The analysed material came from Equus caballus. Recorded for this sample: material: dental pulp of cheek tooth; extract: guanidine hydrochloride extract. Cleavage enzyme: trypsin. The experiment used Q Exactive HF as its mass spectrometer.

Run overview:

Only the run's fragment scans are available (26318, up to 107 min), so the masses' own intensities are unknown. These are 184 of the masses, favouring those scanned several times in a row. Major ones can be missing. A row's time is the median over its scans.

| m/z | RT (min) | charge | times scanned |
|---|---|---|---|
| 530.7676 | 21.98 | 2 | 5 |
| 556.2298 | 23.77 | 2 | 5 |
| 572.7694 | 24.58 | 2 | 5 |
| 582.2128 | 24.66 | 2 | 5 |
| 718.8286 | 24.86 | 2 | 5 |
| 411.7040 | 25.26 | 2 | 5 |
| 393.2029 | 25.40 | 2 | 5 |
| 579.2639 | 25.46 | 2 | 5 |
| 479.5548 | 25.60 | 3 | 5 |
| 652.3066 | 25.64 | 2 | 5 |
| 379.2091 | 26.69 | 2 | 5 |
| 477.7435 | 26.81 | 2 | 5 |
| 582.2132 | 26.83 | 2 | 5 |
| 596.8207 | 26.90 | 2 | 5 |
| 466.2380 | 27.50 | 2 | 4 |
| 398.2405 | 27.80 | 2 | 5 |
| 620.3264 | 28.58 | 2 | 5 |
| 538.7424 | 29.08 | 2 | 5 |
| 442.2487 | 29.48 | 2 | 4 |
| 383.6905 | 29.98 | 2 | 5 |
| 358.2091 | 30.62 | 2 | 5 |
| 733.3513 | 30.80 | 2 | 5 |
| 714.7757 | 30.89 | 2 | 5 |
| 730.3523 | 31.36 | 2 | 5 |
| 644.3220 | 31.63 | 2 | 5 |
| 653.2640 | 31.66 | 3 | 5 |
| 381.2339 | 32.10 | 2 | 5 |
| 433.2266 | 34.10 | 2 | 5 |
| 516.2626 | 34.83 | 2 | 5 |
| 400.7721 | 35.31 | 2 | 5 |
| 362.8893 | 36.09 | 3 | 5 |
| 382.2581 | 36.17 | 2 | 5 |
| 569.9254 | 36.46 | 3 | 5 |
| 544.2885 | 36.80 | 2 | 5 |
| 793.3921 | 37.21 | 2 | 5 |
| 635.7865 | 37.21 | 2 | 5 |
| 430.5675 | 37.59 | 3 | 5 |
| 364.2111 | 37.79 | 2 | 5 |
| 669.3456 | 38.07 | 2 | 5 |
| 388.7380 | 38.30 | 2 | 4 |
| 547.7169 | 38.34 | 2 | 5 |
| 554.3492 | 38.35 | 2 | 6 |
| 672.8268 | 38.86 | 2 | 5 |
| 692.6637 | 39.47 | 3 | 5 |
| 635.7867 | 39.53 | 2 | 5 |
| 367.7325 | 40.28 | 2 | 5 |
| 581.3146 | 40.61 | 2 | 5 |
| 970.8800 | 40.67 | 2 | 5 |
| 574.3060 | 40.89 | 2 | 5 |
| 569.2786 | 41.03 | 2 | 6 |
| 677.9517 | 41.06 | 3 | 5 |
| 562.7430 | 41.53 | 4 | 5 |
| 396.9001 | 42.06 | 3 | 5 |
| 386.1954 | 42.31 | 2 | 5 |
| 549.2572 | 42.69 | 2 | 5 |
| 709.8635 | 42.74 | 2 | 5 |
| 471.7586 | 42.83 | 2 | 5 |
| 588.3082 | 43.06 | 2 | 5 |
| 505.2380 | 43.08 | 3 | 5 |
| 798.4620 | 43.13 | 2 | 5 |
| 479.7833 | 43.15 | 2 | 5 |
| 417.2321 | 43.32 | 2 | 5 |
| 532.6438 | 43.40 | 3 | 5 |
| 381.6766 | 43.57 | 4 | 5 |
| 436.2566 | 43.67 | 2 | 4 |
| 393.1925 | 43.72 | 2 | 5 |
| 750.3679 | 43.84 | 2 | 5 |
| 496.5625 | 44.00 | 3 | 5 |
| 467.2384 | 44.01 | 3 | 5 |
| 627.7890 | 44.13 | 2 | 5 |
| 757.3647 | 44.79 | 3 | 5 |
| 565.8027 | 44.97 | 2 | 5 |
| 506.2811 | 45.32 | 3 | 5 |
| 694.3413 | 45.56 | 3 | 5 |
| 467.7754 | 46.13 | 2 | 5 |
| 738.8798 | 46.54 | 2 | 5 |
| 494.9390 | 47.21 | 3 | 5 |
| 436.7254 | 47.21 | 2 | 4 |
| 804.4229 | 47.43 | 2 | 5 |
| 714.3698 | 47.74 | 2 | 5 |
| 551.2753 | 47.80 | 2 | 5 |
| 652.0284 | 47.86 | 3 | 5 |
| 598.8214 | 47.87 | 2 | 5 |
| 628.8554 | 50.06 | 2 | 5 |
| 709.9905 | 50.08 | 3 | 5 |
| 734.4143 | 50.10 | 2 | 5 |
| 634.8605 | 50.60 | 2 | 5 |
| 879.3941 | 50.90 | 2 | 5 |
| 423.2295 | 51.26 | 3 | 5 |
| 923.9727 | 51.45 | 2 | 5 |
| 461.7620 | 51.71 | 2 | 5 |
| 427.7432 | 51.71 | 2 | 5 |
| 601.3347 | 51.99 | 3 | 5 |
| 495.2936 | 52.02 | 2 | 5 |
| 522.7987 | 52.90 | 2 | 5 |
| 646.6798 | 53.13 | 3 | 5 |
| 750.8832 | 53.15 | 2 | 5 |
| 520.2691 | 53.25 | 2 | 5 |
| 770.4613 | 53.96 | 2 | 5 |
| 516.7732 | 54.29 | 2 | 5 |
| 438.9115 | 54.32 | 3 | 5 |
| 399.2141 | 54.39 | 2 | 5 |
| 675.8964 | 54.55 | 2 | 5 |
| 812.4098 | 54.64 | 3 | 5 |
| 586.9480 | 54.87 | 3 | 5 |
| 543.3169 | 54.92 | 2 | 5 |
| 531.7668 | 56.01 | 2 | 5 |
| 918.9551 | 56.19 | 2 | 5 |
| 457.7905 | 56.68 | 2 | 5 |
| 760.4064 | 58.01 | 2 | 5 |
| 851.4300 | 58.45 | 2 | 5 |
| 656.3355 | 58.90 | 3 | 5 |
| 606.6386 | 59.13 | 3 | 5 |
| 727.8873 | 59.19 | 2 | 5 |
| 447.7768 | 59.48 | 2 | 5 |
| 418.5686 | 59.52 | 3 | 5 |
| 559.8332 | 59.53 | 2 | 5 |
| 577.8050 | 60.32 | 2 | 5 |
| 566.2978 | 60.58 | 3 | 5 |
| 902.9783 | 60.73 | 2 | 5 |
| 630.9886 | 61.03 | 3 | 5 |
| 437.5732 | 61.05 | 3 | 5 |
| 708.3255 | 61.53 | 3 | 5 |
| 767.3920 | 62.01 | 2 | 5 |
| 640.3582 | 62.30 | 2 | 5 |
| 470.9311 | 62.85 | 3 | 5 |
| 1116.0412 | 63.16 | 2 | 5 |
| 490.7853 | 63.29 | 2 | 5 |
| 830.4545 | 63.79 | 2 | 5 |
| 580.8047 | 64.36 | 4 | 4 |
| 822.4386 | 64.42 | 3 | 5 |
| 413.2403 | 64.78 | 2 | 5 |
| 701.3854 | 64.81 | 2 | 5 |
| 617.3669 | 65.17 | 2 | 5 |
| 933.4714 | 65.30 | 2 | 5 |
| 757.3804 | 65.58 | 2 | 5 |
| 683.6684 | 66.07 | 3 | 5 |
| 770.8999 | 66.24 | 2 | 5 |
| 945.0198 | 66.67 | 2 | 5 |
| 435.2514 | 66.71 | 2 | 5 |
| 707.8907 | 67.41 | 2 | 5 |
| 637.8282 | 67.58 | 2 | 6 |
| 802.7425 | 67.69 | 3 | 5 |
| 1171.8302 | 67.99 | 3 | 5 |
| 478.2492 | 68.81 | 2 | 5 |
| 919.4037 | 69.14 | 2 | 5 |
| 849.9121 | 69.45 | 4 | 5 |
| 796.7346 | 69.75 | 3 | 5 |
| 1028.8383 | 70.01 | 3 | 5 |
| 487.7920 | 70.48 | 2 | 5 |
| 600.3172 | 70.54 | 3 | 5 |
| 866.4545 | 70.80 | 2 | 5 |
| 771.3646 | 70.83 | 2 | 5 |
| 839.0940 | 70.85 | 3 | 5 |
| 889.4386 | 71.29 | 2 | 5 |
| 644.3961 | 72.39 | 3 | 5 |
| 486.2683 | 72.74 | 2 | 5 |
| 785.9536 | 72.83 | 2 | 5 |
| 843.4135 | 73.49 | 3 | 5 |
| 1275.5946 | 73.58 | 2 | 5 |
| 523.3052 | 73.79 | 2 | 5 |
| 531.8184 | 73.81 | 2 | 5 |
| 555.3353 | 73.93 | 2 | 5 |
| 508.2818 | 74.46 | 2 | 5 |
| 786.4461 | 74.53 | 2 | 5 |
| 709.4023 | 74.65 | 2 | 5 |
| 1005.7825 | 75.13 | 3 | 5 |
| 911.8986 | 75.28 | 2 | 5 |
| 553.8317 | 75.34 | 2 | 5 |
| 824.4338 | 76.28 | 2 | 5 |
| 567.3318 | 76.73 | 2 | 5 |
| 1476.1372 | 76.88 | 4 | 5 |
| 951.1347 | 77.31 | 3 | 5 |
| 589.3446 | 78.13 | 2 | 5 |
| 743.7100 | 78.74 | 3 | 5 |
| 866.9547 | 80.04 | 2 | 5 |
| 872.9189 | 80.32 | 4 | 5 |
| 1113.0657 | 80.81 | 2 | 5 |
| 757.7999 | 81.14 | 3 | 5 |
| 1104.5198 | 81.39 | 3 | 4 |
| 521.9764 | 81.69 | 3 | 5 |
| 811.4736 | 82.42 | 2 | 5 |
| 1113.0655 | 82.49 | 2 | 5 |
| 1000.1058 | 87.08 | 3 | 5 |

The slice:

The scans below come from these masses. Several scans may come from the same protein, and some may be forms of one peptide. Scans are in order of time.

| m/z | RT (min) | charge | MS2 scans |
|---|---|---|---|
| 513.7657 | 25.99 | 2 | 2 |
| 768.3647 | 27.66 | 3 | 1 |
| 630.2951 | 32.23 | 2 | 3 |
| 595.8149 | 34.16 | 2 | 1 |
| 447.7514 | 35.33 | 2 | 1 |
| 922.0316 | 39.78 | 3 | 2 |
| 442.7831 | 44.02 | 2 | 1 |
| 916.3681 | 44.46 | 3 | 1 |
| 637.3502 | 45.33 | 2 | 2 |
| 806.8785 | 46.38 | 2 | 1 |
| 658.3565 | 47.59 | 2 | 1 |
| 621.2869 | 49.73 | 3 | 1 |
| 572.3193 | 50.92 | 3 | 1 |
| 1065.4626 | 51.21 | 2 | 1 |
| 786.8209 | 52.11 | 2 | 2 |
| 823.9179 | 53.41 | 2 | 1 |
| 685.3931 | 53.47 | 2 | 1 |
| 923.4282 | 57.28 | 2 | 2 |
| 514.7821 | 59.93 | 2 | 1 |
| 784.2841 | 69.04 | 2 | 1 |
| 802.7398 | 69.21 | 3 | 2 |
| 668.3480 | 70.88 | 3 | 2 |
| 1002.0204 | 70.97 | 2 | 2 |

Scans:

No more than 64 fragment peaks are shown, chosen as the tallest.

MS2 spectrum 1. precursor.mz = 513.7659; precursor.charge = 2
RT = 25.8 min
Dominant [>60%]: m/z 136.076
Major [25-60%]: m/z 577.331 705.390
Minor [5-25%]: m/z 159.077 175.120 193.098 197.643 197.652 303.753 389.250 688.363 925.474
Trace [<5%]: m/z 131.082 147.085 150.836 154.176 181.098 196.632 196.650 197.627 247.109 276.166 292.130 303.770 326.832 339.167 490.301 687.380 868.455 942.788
Putative peptide: TGYQSTLTR
Posterior probability: 0.99
Source protein: Fibrillin-1 (FBN1, F7CKI7)
Assignments:
- 136.08: immonium Y
- 577.33: y5
- 705.39: y6
- 688.36: y6-NH3
- 175.12: y1
- 159.08: b2
- 925.47: y8
- 389.25: y3
- 687.38: y6-H2O
- 868.46: y7
- 490.30: y4
- 292.13: internal-YQ
- 131.08: a2
- 276.17: y2

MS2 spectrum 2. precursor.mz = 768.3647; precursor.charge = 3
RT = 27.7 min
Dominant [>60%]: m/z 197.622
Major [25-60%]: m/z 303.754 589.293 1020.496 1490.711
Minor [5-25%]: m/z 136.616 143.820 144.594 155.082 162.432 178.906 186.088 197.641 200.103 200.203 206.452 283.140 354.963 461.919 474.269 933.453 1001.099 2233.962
Putative peptide: GAATAGQQEPDKESGTSVDEVAR
Posterior probability: 0.60
Source protein: Methionine aminopeptidase (K9K4G8), if the peptide is right
Assignments:
- 589.29: y5
- 1020.50: y10
- 200.10: b3
- 474.27: y4
- 933.45: y9
- 283.14: b4-H2O

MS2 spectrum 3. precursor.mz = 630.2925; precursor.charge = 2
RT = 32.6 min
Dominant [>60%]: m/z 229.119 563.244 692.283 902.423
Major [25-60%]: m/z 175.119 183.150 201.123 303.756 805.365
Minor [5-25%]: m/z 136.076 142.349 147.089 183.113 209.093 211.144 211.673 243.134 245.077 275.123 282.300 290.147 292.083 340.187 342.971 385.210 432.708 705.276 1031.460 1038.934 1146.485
Putative peptide: IDEPLEGSEDR
Posterior probability: 0.99
Source protein: Heterogeneous nuclear ribonucleoprotein K (HNRNPK, F6Q4Q1)
Assignments:
- 902.42: y8
- 563.24: y5
- 692.28: y6
- 229.12: b2
- 175.12: y1
- 805.37: y7
- 201.12: a2
- 183.15: internal-PL-CO
- 290.15: y2
- 211.14: internal-PL
- 1146.49: y10
- 245.08: internal-DE
- 1031.46: y9
- 243.13: internal-LE
- 340.19: internal-EPL

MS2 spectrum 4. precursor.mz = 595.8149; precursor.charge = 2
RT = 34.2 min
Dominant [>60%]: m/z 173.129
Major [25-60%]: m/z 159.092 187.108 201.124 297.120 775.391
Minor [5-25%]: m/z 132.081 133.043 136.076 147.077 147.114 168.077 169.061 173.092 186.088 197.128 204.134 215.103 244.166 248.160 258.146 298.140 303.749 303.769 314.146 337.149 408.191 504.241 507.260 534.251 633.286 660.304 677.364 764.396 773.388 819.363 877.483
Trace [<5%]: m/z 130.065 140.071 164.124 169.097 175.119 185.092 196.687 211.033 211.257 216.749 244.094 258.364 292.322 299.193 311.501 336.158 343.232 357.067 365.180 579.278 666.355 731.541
Putative peptide: QGQLSGIVC[Carbamidomethyl]TK
Posterior probability: 0.99
Source protein: Fibrillin-1 (FBN1, F7CKI7)
Assignments:
- 297.12: b3-NH3
- 408.19: y3
- 677.36: y6
- 764.40: y7
- 507.26: y4
- 186.09: b2
- 147.11: y1
- 248.16: y2
- 169.06: b2-NH3
- 314.15: b3
- 877.48: y8
- 168.08: b2-H2O
- 133.04: immonium C(cam)
- 258.15: internal-LSG
- 666.36: b7-H2O

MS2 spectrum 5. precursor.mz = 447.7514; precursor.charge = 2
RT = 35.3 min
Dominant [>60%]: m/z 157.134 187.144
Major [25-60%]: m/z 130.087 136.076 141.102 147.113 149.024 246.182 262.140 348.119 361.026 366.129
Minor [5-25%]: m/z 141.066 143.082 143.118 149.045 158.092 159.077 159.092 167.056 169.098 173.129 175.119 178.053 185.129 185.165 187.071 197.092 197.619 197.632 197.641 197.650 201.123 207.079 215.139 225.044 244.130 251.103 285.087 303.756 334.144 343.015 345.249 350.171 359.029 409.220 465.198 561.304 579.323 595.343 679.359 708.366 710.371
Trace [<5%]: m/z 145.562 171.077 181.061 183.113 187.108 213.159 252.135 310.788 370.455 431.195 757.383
Putative peptide: ALDSYVVK
Posterior probability: 0.98
Source protein: ATP-dependent RNA helicase (DDX1, A0A5F5PUY6)
Assignments:
- 157.13: a2
- 147.11: y1
- 136.08: immonium Y
- 348.12: internal-DSY-H2O
- 130.09: y1-NH3
- 246.18: y2
- 366.13: internal-DSY
- 710.37: y6
- 465.20: internal-DSYV
- 595.34: y5
- 185.13: b2
- 350.17: internal-SYV
- 345.25: y3

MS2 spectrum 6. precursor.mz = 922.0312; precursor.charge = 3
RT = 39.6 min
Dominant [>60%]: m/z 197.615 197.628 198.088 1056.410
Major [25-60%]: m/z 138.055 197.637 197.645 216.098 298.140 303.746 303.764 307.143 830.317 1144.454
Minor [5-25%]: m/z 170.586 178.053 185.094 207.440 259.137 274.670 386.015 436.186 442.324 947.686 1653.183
Putative peptide: GGTEPPSSSEM[Oxidation]DDNSLSPEAC[Carbamidomethyl]YEC[Carbamidomethyl]K via the M+1 peak
Posterior probability: 0.25
Not ruled out: GGTEP[Oxidation]PSSSEMDDNSLSPEAC[Carbamidomethyl]YEC[Carbamidomethyl]K via the M+1 peak - 0.15; GGTEPP[Oxidation]SSSEMDDNSLSPEAC[Carbamidomethyl]YEC[Carbamidomethyl]K via the M+1 peak - 0.15
Same sequence; the site is what is uncertain.
Source protein: Fibrillin-1 (FBN1, F7CKI7), if the peptide is right
Assignments, taking the likeliest candidate:
- 198.09: b3-H2O
- 1056.41: y8
- 307.14: y2
- 216.10: b3
- 298.14: internal-PEA
- 830.32: y6
- 436.19: y3

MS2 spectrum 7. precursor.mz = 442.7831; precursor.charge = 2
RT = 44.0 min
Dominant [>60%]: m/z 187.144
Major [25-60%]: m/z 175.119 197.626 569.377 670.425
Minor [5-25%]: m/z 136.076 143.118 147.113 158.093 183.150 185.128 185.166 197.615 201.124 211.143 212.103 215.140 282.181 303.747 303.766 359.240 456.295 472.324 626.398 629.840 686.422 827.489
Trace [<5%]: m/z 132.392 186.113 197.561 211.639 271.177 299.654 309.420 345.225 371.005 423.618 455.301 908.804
Putative peptide: TLTPLALR
Posterior probability: 0.99
Source protein: Ankyrin-1 (ANK1, A0A3Q2H0W2)
Assignments:
- 187.14: a2
- 569.38: y5
- 175.12: y1
- 670.43: y6
- 215.14: b2
- 183.15: internal-PL-CO
- 472.32: y4
- 359.24: y3
- 282.18: internal-PLA
- 158.09: y1-NH3
- 211.14: internal-PL
- 185.13: internal-LA
- 271.18: y2-NH3
- 455.30: y4-NH3

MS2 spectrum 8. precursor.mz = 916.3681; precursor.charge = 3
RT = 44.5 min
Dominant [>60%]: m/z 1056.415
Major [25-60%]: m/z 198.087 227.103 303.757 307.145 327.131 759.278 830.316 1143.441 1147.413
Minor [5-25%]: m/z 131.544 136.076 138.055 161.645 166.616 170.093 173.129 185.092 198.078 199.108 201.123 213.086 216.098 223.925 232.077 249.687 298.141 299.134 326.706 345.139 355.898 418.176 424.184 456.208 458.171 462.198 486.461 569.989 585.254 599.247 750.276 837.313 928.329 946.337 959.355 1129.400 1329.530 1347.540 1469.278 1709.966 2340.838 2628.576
Putative peptide: GGTEPPSSSEMDDNSLSPEAC[Carbamidomethyl]YEC[Carbamidomethyl]K
Posterior probability: 0.90
Source protein: Fibrillin-1 (FBN1, F7CKI7)
Assignments:
- 1056.42: y8
- 307.15: y2
- 198.09: b3-H2O
- 327.13: b4-H2O
- 830.32: y6
- 1143.44: y9
- 227.10: internal-EP
- 759.28: y5
- 959.36: y7
- 199.11: internal-EP-CO
- 216.10: b3
- 418.18: y3-H2O
- 173.13: internal-SL-CO
- 599.25: y4
- 750.28: internal-PEAC[Carbamidomethyl]YE
- 136.08: immonium Y
- 298.14: internal-PEA
- 585.25: internal-PPSSSE
- 345.14: b4
- 458.17: internal-PEAC[Carbamidomethyl]
- 456.21: internal-PPSSS
- 185.09: internal-PS
- 201.12: internal-SL
- 232.08: internal-AC[Carbamidomethyl]
- 424.18: b5-H2O

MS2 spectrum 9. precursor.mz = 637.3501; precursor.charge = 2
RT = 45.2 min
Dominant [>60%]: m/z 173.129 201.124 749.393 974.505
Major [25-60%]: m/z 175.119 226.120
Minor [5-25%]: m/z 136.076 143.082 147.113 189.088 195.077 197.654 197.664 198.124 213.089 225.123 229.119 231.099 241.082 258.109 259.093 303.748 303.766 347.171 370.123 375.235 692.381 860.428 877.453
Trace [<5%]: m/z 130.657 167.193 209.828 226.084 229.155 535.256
Putative peptide: SIVPQGGPYSLR
Posterior probability: 0.99
Source protein: Basement membrane-specific heparan sulfate proteoglycan core protein (HSPG2, F7C0I7)
Assignments:
- 974.51: y9
- 173.13: a2
- 201.12: b2
- 749.39: y7
- 175.12: y1
- 226.12: internal-PQ
- 136.08: immonium Y
- 877.45: y8
- 860.43: y8-NH3
- 198.12: internal-PQ-CO
- 375.24: y3

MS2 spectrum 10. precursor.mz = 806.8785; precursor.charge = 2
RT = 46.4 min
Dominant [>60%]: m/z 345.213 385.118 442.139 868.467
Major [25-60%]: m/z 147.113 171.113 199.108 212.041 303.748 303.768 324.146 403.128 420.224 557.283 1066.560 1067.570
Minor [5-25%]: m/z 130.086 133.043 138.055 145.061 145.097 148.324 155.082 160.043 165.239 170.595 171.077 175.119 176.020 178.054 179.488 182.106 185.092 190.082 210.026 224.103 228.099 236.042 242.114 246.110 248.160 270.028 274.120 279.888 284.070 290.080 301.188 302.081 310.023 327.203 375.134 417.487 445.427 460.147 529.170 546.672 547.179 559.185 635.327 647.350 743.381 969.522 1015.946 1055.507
Putative peptide: C[Pyro-carbamidomethyl]SATGSPTPTIHWSK
Posterior probability: 0.70
Source protein: Basement membrane-specific heparan sulfate proteoglycan core protein (HSPG2, F7C0I7), if the peptide is right
Assignments:
- 385.12: b4-H2O
- 442.14: b5-H2O
- 868.47: y7
- 1067.57: y9 M+1
- 557.28: y4
- 403.13: b4
- 1066.56: y9
- 420.22: y3
- 147.11: y1
- 130.09: y1-NH3
- 969.52: y8
- 375.13: a4
- 635.33: internal-PTIHW
- 284.07: b3-H2O
- 547.18: b6
- 246.11: internal-TGS
- 529.17: b6-H2O
- 242.11: internal-GSP
- 460.15: b5
- 224.10: internal-GSP-H2O
- 228.10: internal-TGS-H2O
- 302.08: b3
- 647.35: internal-PTPTIH

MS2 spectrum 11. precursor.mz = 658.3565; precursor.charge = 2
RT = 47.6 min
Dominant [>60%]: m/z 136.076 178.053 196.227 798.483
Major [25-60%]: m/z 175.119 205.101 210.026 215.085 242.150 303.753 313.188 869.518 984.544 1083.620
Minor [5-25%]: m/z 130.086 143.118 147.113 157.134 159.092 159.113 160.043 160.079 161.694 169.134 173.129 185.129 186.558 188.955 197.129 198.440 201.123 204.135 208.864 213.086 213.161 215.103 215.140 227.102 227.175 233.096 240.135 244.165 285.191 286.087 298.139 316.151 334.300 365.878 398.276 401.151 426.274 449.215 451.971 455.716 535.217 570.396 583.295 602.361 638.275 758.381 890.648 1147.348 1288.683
Putative peptide: MTVDAPVGSVALR
Posterior probability: 0.99
Source protein: Regucalcin (RGN, A0A3Q2HW82)
Assignments:
- 798.48: y8
- 984.54: y10
- 215.09: b2-H2O
- 869.52: y9
- 175.12: y1
- 205.10: a2
- 1083.62: y11
- 602.36: y6
- 233.10: b2
- 316.15: internal-TVD
- 298.14: internal-TVD-H2O

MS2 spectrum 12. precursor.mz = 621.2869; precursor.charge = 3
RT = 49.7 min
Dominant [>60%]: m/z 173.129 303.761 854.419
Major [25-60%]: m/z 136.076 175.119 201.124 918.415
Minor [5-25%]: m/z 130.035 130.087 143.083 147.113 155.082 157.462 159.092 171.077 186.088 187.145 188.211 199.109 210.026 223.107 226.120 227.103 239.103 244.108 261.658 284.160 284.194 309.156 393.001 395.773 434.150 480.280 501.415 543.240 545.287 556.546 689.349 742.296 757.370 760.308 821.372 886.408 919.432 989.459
Putative peptide: C[Carbamidomethyl]WSPGATIAPEM[Oxidation]C[Carbamidomethyl]PIR
Posterior probability: 0.90
Source protein: Fibrillin-1 (FBN1, F7CKI7)
Assignments:
- 854.42: y7-CH4SO
- 918.42: y7
- 175.12: y1
- 989.46: y8
- 821.37: y6
- 434.15: b3
- 742.30: b7-H2O
- 545.29: y4
- 757.37: y6-CH4SO
- 226.12: internal-PGA
- 760.31: b7
- 159.09: immonium W

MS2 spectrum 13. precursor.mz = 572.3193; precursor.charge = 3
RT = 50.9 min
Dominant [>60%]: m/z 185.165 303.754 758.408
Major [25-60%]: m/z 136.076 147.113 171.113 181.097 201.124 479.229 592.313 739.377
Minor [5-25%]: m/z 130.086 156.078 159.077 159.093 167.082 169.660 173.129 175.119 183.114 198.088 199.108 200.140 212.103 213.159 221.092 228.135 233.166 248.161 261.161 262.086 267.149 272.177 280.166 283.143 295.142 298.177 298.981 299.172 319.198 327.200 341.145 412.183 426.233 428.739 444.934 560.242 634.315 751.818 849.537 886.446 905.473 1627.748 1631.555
Putative peptide: LVPTVQATFPENAVTK
Posterior probability: 0.90
Source protein: Ankyrin-1 (ANK1, A0A3Q2H0W2)
Assignments:
- 185.17: a2
- 758.41: y7
- 147.11: y1
- 201.12: y4-NH3²⁺
- 412.18: internal-PENA
- 280.17: internal-VPT-H2O
- 130.09: y1-NH3
- 905.47: y8
- 248.16: y2
- 299.17: internal-VQA
- 426.23: internal-PTVQ
- 213.16: b2
- 298.18: internal-VPT
- 341.15: internal-PEN

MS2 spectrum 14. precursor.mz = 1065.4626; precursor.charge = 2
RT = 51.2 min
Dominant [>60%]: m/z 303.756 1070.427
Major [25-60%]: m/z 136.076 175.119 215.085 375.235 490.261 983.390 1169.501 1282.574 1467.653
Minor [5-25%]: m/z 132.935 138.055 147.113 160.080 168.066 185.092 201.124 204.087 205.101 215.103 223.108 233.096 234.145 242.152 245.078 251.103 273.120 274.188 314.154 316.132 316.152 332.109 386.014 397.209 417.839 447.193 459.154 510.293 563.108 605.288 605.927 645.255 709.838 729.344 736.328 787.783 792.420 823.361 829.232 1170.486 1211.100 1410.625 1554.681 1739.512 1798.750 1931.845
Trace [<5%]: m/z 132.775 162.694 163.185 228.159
Putative peptide: MTVDESGQLVSC[Carbamidomethyl]SMDDTVR
Posterior probability: 0.99
Source protein: WD repeat-containing protein 1 (WDR1, F6Z8W0)
Assignments:
- 1070.43: y9
- 1169.50: y10
- 490.26: y4
- 375.24: y3
- 175.12: y1
- 215.09: b2-H2O
- 1282.57: y11
- 1467.65: y13
- 983.39: y8
- 1554.68: y14
- 332.11: internal-DES
- 233.10: b2
- 245.08: internal-DE
- 1410.63: y12
- 205.10: a2
- 736.33: y6
- 314.15: b3-H2O
- 645.26: b6-H2O
- 273.12: internal-SGQ
- 316.15: internal-TVD
- 823.36: y7
- 605.29: y5
- 447.19: b4
- 1798.75: y16
- 274.19: y2
- 215.10: internal-VD
- 201.12: internal-TV
- 242.15: internal-QL

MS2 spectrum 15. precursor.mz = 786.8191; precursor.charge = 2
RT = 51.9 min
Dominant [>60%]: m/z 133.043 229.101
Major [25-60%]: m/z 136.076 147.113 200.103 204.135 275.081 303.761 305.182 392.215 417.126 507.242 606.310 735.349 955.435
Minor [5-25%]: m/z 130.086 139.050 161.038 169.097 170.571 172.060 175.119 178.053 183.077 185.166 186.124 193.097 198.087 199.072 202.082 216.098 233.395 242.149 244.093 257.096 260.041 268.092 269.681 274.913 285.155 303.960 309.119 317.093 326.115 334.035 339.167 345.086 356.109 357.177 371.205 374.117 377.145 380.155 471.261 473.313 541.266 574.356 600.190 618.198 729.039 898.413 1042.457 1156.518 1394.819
Putative peptide: C[Pyro-carbamidomethyl]IC[Carbamidomethyl]NSGYEVDSTGK
Posterior probability: 0.75
Source protein: Fibrillin-1 (FBN1, F7CKI7), if the peptide is right
Assignments:
- 133.04: immonium C(cam)
- 229.10: a2
- 507.24: y5
- 955.44: y9
- 735.35: y7
- 136.08: immonium Y
- 275.08: internal-C[Carbamidomethyl]N
- 392.22: y4
- 305.18: y3
- 204.14: y2
- 147.11: y1
- 417.13: b3
- 606.31: y6
- 130.09: y1-NH3
- 600.19: b5-H2O
- 257.10: b2
- 202.08: internal-NS
- 1042.46: y10
- 618.20: b5
- 186.12: y2-H2O
- 1156.52: y11
- 898.41: y8

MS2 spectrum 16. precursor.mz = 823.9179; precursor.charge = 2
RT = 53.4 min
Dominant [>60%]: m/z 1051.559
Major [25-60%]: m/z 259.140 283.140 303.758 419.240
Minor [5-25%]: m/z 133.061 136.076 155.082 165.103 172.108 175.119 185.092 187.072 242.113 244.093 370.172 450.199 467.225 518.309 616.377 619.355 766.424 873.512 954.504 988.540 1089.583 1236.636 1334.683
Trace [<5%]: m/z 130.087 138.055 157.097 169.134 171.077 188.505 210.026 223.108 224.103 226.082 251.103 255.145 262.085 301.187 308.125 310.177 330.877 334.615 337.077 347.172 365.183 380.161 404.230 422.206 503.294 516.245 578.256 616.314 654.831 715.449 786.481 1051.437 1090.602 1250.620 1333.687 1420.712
Putative peptide: EPSPGQPSTFTVPFR
Posterior probability: 0.99
Source protein: Basement membrane-specific heparan sulfate proteoglycan core protein (HSPG2, F7C0I7)
Assignments:
- 1051.56: y9
- 283.14: internal-PGQ
- 419.24: y3
- 370.17: internal-SPGQ
- 175.12: y1
- 467.23: internal-PSPGQ
- 1236.64: y11
- 766.42: y6
- 450.20: b5-H2O
- 619.36: y5
- 242.11: internal-SPG
- 518.31: y4
- 954.50: y8
- 1334.68: y12 M+1
- 1333.69: y12
- 578.26: b6-H2O
- 224.10: internal-SPG-H2O
- 1420.71: y13
Likely interfering peptide: YSFC[Carbamidomethyl]TDSAVLVQTR, 2+, precursor 823.89. Ions: b2 251.10, y4 503.29, y5 616.38, y6 715.45, y7 786.48, y8 873.51, y9 988.54, y10 1089.58

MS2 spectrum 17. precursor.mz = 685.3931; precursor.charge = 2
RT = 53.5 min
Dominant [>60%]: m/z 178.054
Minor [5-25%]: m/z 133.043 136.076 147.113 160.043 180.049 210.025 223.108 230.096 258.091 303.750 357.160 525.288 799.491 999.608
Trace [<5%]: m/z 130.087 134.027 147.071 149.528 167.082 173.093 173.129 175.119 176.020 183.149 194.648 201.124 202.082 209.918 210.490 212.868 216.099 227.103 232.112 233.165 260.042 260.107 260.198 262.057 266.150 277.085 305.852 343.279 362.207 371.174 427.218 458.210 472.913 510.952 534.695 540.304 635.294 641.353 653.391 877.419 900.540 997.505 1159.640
Putative peptide: IPC[Carbamidomethyl]VTPETVLIK
Posterior probability: 0.90
Source protein: Ankyrin-1 (ANK1, A0A3Q2H0W2)
Assignments:
- 147.11: y1
- 799.49: y7
- 999.61: y9
- 133.04: immonium C(cam)
- 900.54: y8
- 130.09: y1-NH3
- 183.15: a2
- 1159.64: y10
- 371.17: b3
- 997.51: b9
- 260.20: y2

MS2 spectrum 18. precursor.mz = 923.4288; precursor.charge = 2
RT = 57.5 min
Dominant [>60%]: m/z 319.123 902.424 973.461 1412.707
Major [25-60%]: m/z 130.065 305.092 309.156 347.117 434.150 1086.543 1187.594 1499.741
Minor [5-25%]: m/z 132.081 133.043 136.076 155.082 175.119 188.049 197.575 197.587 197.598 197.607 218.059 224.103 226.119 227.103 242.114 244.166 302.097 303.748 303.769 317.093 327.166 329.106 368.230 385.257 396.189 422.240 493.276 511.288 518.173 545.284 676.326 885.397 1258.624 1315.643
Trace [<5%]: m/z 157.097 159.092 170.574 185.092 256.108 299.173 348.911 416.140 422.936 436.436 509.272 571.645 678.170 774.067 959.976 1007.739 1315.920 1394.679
Against scan 12, this peptide measures about 16.00 Da lighter. The peaks in common include that scan's b3, y1 and y4. Shifted by that mass: scan 12's y7 to 902.42, y8 to 973.46.
Putative peptide: C[Carbamidomethyl]WSPGATIAPEMC[Carbamidomethyl]PIR
Posterior probability: 0.99
Source protein: Fibrillin-1 (FBN1, F7CKI7)
Assignments:
- 902.42: y7
- 1412.71: y13
- 319.12: a2
- 973.46: y8
- 434.15: b3
- 347.12: b2
- 1187.59: y10
- 1499.74: y14
- 1086.54: y9
- 226.12: internal-PGA
- 676.33: y5
- 1315.64: y12
- 133.04: a1
- 175.12: y1
- 385.26: y3
- 368.23: y3-NH3
- 327.17: internal-PGAT
- 224.10: internal-SPG-H2O
- 242.11: internal-SPG
- 155.08: internal-PG
- 885.40: y7-NH3
- 227.10: internal-PE
- 545.28: y4
- 1258.62: y11
- 329.11: b2-H2O
- 518.17: internal-PEMC[Carbamidomethyl]
- 511.29: internal-PGATIA
- 416.14: b3-H2O
- 159.09: immonium W
- 185.09: internal-SP
- 1394.68: y13-H2O
- 157.10: internal-SP-CO

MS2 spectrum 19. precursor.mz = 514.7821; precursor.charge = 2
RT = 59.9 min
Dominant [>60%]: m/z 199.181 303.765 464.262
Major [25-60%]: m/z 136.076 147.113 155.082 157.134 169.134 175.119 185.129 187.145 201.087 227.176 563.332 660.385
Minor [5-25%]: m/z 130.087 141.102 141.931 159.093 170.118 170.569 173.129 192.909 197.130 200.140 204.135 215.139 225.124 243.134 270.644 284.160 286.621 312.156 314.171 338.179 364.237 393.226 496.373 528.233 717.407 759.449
Putative peptide: [Gln->pyro-Glu]-QSIGPVAAFR
Posterior probability: 0.98
Source protein: Acyl-CoA synthetase short-chain family member 3, mitochondrial (ACSS3, A0A3Q2HZ72)
Assignments:
- 464.26: y4
- 660.39: y6
- 175.12: y1
- 563.33: y5
- 717.41: y7
- 393.23: y3
- 312.16: b3
- 284.16: a3

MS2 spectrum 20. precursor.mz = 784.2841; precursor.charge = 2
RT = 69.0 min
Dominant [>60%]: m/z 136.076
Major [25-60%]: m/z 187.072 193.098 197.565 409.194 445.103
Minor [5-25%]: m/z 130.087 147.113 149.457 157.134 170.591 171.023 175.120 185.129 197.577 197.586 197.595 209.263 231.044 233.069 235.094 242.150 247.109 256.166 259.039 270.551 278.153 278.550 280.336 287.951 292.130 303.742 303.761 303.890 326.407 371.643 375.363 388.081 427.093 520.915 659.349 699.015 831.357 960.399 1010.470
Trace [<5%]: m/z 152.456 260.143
Putative peptide: C[Pyro-carbamidomethyl]DEGYESGFMMMK
Posterior probability: 0.75
Source protein: Fibrillin-1 (FBN1, F7CKI7), if the peptide is right
Assignments:
- 136.08: immonium Y
- 187.07: internal-EG
- 445.10: b4
- 409.19: y3
- 147.11: y1
- 960.40: y8
- 831.36: y7
- 278.15: y2
- 130.09: y1-NH3
- 427.09: b4-H2O
- 231.04: a2
- 259.04: b2
- 388.08: b3
- 292.13: internal-SGF
- 260.14: y2-H2O

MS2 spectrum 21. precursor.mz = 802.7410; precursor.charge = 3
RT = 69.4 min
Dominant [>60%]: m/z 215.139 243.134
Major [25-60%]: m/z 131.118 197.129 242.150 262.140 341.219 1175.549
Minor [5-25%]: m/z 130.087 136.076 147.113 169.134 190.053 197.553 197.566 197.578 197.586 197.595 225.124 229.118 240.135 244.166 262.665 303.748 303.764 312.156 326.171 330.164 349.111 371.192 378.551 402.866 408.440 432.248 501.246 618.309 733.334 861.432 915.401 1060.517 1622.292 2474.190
Putative peptide: ELLQTELSGFLDAQKDADAVDK
Posterior probability: 0.90
Source protein: Protein S100-A1 (S100A1, F6UNB9)
Assignments:
- 215.14: a2
- 243.13: b2
- 242.15: internal-LQ
- 262.14: y2
- 1175.55: y11
- 225.12: b2-H2O
- 733.33: y7
- 618.31: y6
- 861.43: y8
- 432.25: y4
- 130.09: y1-NH3
- 312.16: internal-ELS-H2O
- 147.11: y1
- 229.12: internal-LD
- 330.16: internal-ELS

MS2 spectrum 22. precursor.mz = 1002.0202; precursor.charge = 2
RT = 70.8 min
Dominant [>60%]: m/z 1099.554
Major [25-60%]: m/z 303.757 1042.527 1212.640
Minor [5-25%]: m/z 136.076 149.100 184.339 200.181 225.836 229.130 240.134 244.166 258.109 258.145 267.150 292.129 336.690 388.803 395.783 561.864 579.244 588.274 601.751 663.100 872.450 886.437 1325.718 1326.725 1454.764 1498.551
Putative peptide: VASYQELLGGVFYQSVSR
Posterior probability: 0.90
Source protein: Collagen alpha-1(VI) chain (COL6A1, A0A3Q2KM06)
Assignments:
- 1099.55: y10
- 1212.64: y11
- 1042.53: y9
- 1454.76: y13
- 886.44: y7
- 292.13: internal-YQ
- 136.08: immonium Y
- 258.11: internal-QE
- 1325.72: y12
- 240.13: b3-H2O
- 258.15: b3

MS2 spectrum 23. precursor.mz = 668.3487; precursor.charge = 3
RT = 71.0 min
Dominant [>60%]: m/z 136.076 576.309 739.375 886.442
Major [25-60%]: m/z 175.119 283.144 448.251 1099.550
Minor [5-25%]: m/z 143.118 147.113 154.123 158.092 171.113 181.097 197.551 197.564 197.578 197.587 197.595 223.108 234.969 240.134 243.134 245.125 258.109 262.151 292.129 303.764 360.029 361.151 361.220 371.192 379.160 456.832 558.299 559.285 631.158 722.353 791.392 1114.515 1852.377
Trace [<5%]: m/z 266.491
Putative peptide: VASYQELLGGVFYQSVSR
Posterior probability: 0.99
Source protein: Collagen alpha-1(VI) chain (COL6A1, A0A3Q2KM06)
Assignments:
- 136.08: immonium Y
- 886.44: y7
- 576.31: y5
- 739.38: y6
- 448.25: y4
- 175.12: y1
- 1099.55: y10
- 171.11: b2
- 262.15: y2
- 245.13: y2-NH3
- 292.13: internal-YQ
- 361.22: y3
- 559.29: y5-NH3
- 558.30: y5-H2O
- 143.12: a2
- 258.11: internal-QE
- 371.19: internal-QEL
- 791.39: b7
- 379.16: internal-SYQ
- 158.09: y1-NH3
- 722.35: y6-NH3
- 361.15: internal-SYQ-H2O
- 243.13: internal-EL
- 240.13: b3-H2O

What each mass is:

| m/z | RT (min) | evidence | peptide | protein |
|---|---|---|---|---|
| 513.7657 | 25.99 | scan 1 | TGYQSTLTR | FBN1 |
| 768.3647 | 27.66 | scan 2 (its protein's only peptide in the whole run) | GAATAGQQEPDKESGTSVDEVAR (uncertain) | Methionine aminopeptidase (K9K4G8), if the peptide is right (rests on one peptide) |
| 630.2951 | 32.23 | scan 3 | IDEPLEGSEDR | HNRNPK |
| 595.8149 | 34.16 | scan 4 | QGQLSGIVC[Carbamidomethyl]TK | FBN1 |
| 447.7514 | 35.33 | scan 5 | ALDSYVVK | DDX1 |
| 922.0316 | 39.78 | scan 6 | GGTEPPSSSEM[Oxidation]DDNSLSPEAC[Carbamidomethyl]YEC[Carbamidomethyl]K via the M+1 peak (only a guess) | FBN1, if the peptide is right |
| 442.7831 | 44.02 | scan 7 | TLTPLALR | ANK1 |
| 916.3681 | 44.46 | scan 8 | GGTEPPSSSEMDDNSLSPEAC[Carbamidomethyl]YEC[Carbamidomethyl]K | FBN1 |
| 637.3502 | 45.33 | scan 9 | SIVPQGGPYSLR | HSPG2 |
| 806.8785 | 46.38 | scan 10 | C[Pyro-carbamidomethyl]SATGSPTPTIHWSK (uncertain) | HSPG2, if the peptide is right |
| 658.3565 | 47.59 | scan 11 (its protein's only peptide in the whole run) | MTVDAPVGSVALR | RGN (rests on one peptide) |
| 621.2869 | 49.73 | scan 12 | C[Carbamidomethyl]WSPGATIAPEM[Oxidation]C[Carbamidomethyl]PIR | FBN1 |
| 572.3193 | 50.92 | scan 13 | LVPTVQATFPENAVTK | ANK1 |
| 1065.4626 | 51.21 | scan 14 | MTVDESGQLVSC[Carbamidomethyl]SMDDTVR | WDR1 |
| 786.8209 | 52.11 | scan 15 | C[Pyro-carbamidomethyl]IC[Carbamidomethyl]NSGYEVDSTGK (uncertain) | FBN1, if the peptide is right |
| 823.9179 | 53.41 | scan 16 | EPSPGQPSTFTVPFR | HSPG2 |
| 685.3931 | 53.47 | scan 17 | IPC[Carbamidomethyl]VTPETVLIK | ANK1 |
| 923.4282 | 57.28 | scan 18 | C[Carbamidomethyl]WSPGATIAPEMC[Carbamidomethyl]PIR | FBN1 |
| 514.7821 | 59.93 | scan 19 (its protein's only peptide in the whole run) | [Gln->pyro-Glu]-QSIGPVAAFR | ACSS3 (rests on one peptide) |
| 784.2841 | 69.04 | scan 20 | C[Pyro-carbamidomethyl]DEGYESGFMMMK (uncertain) | FBN1, if the peptide is right |
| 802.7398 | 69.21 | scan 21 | ELLQTELSGFLDAQKDADAVDK | S100A1 |
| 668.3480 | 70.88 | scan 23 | VASYQELLGGVFYQSVSR | COL6A1 |
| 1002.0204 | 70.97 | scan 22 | VASYQELLGGVFYQSVSR | COL6A1 |

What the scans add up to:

- Scans 1, 4, 8, 12 and 18: 4 peptides of Fibrillin-1 (FBN1, F7CKI7). These scans cover residues 196-206, 365-380, 517-525 and 2698-2722 of its 2874 residues. Scans 6, 15 and 20 may belong here too.
- Scans 7, 13 and 17: 3 peptides of Ankyrin-1 (ANK1, A0A3Q2H0W2). These scans cover residues 903-914, 1128-1143 and 1419-1426 of its 1921 residues.
- Scans 9 and 16: 2 peptides of Basement membrane-specific heparan sulfate proteoglycan core protein (HSPG2, F7C0I7). These scans cover residues 1046-1060 and 1686-1697 of its 4423 residues. Scan 10 may belong here too.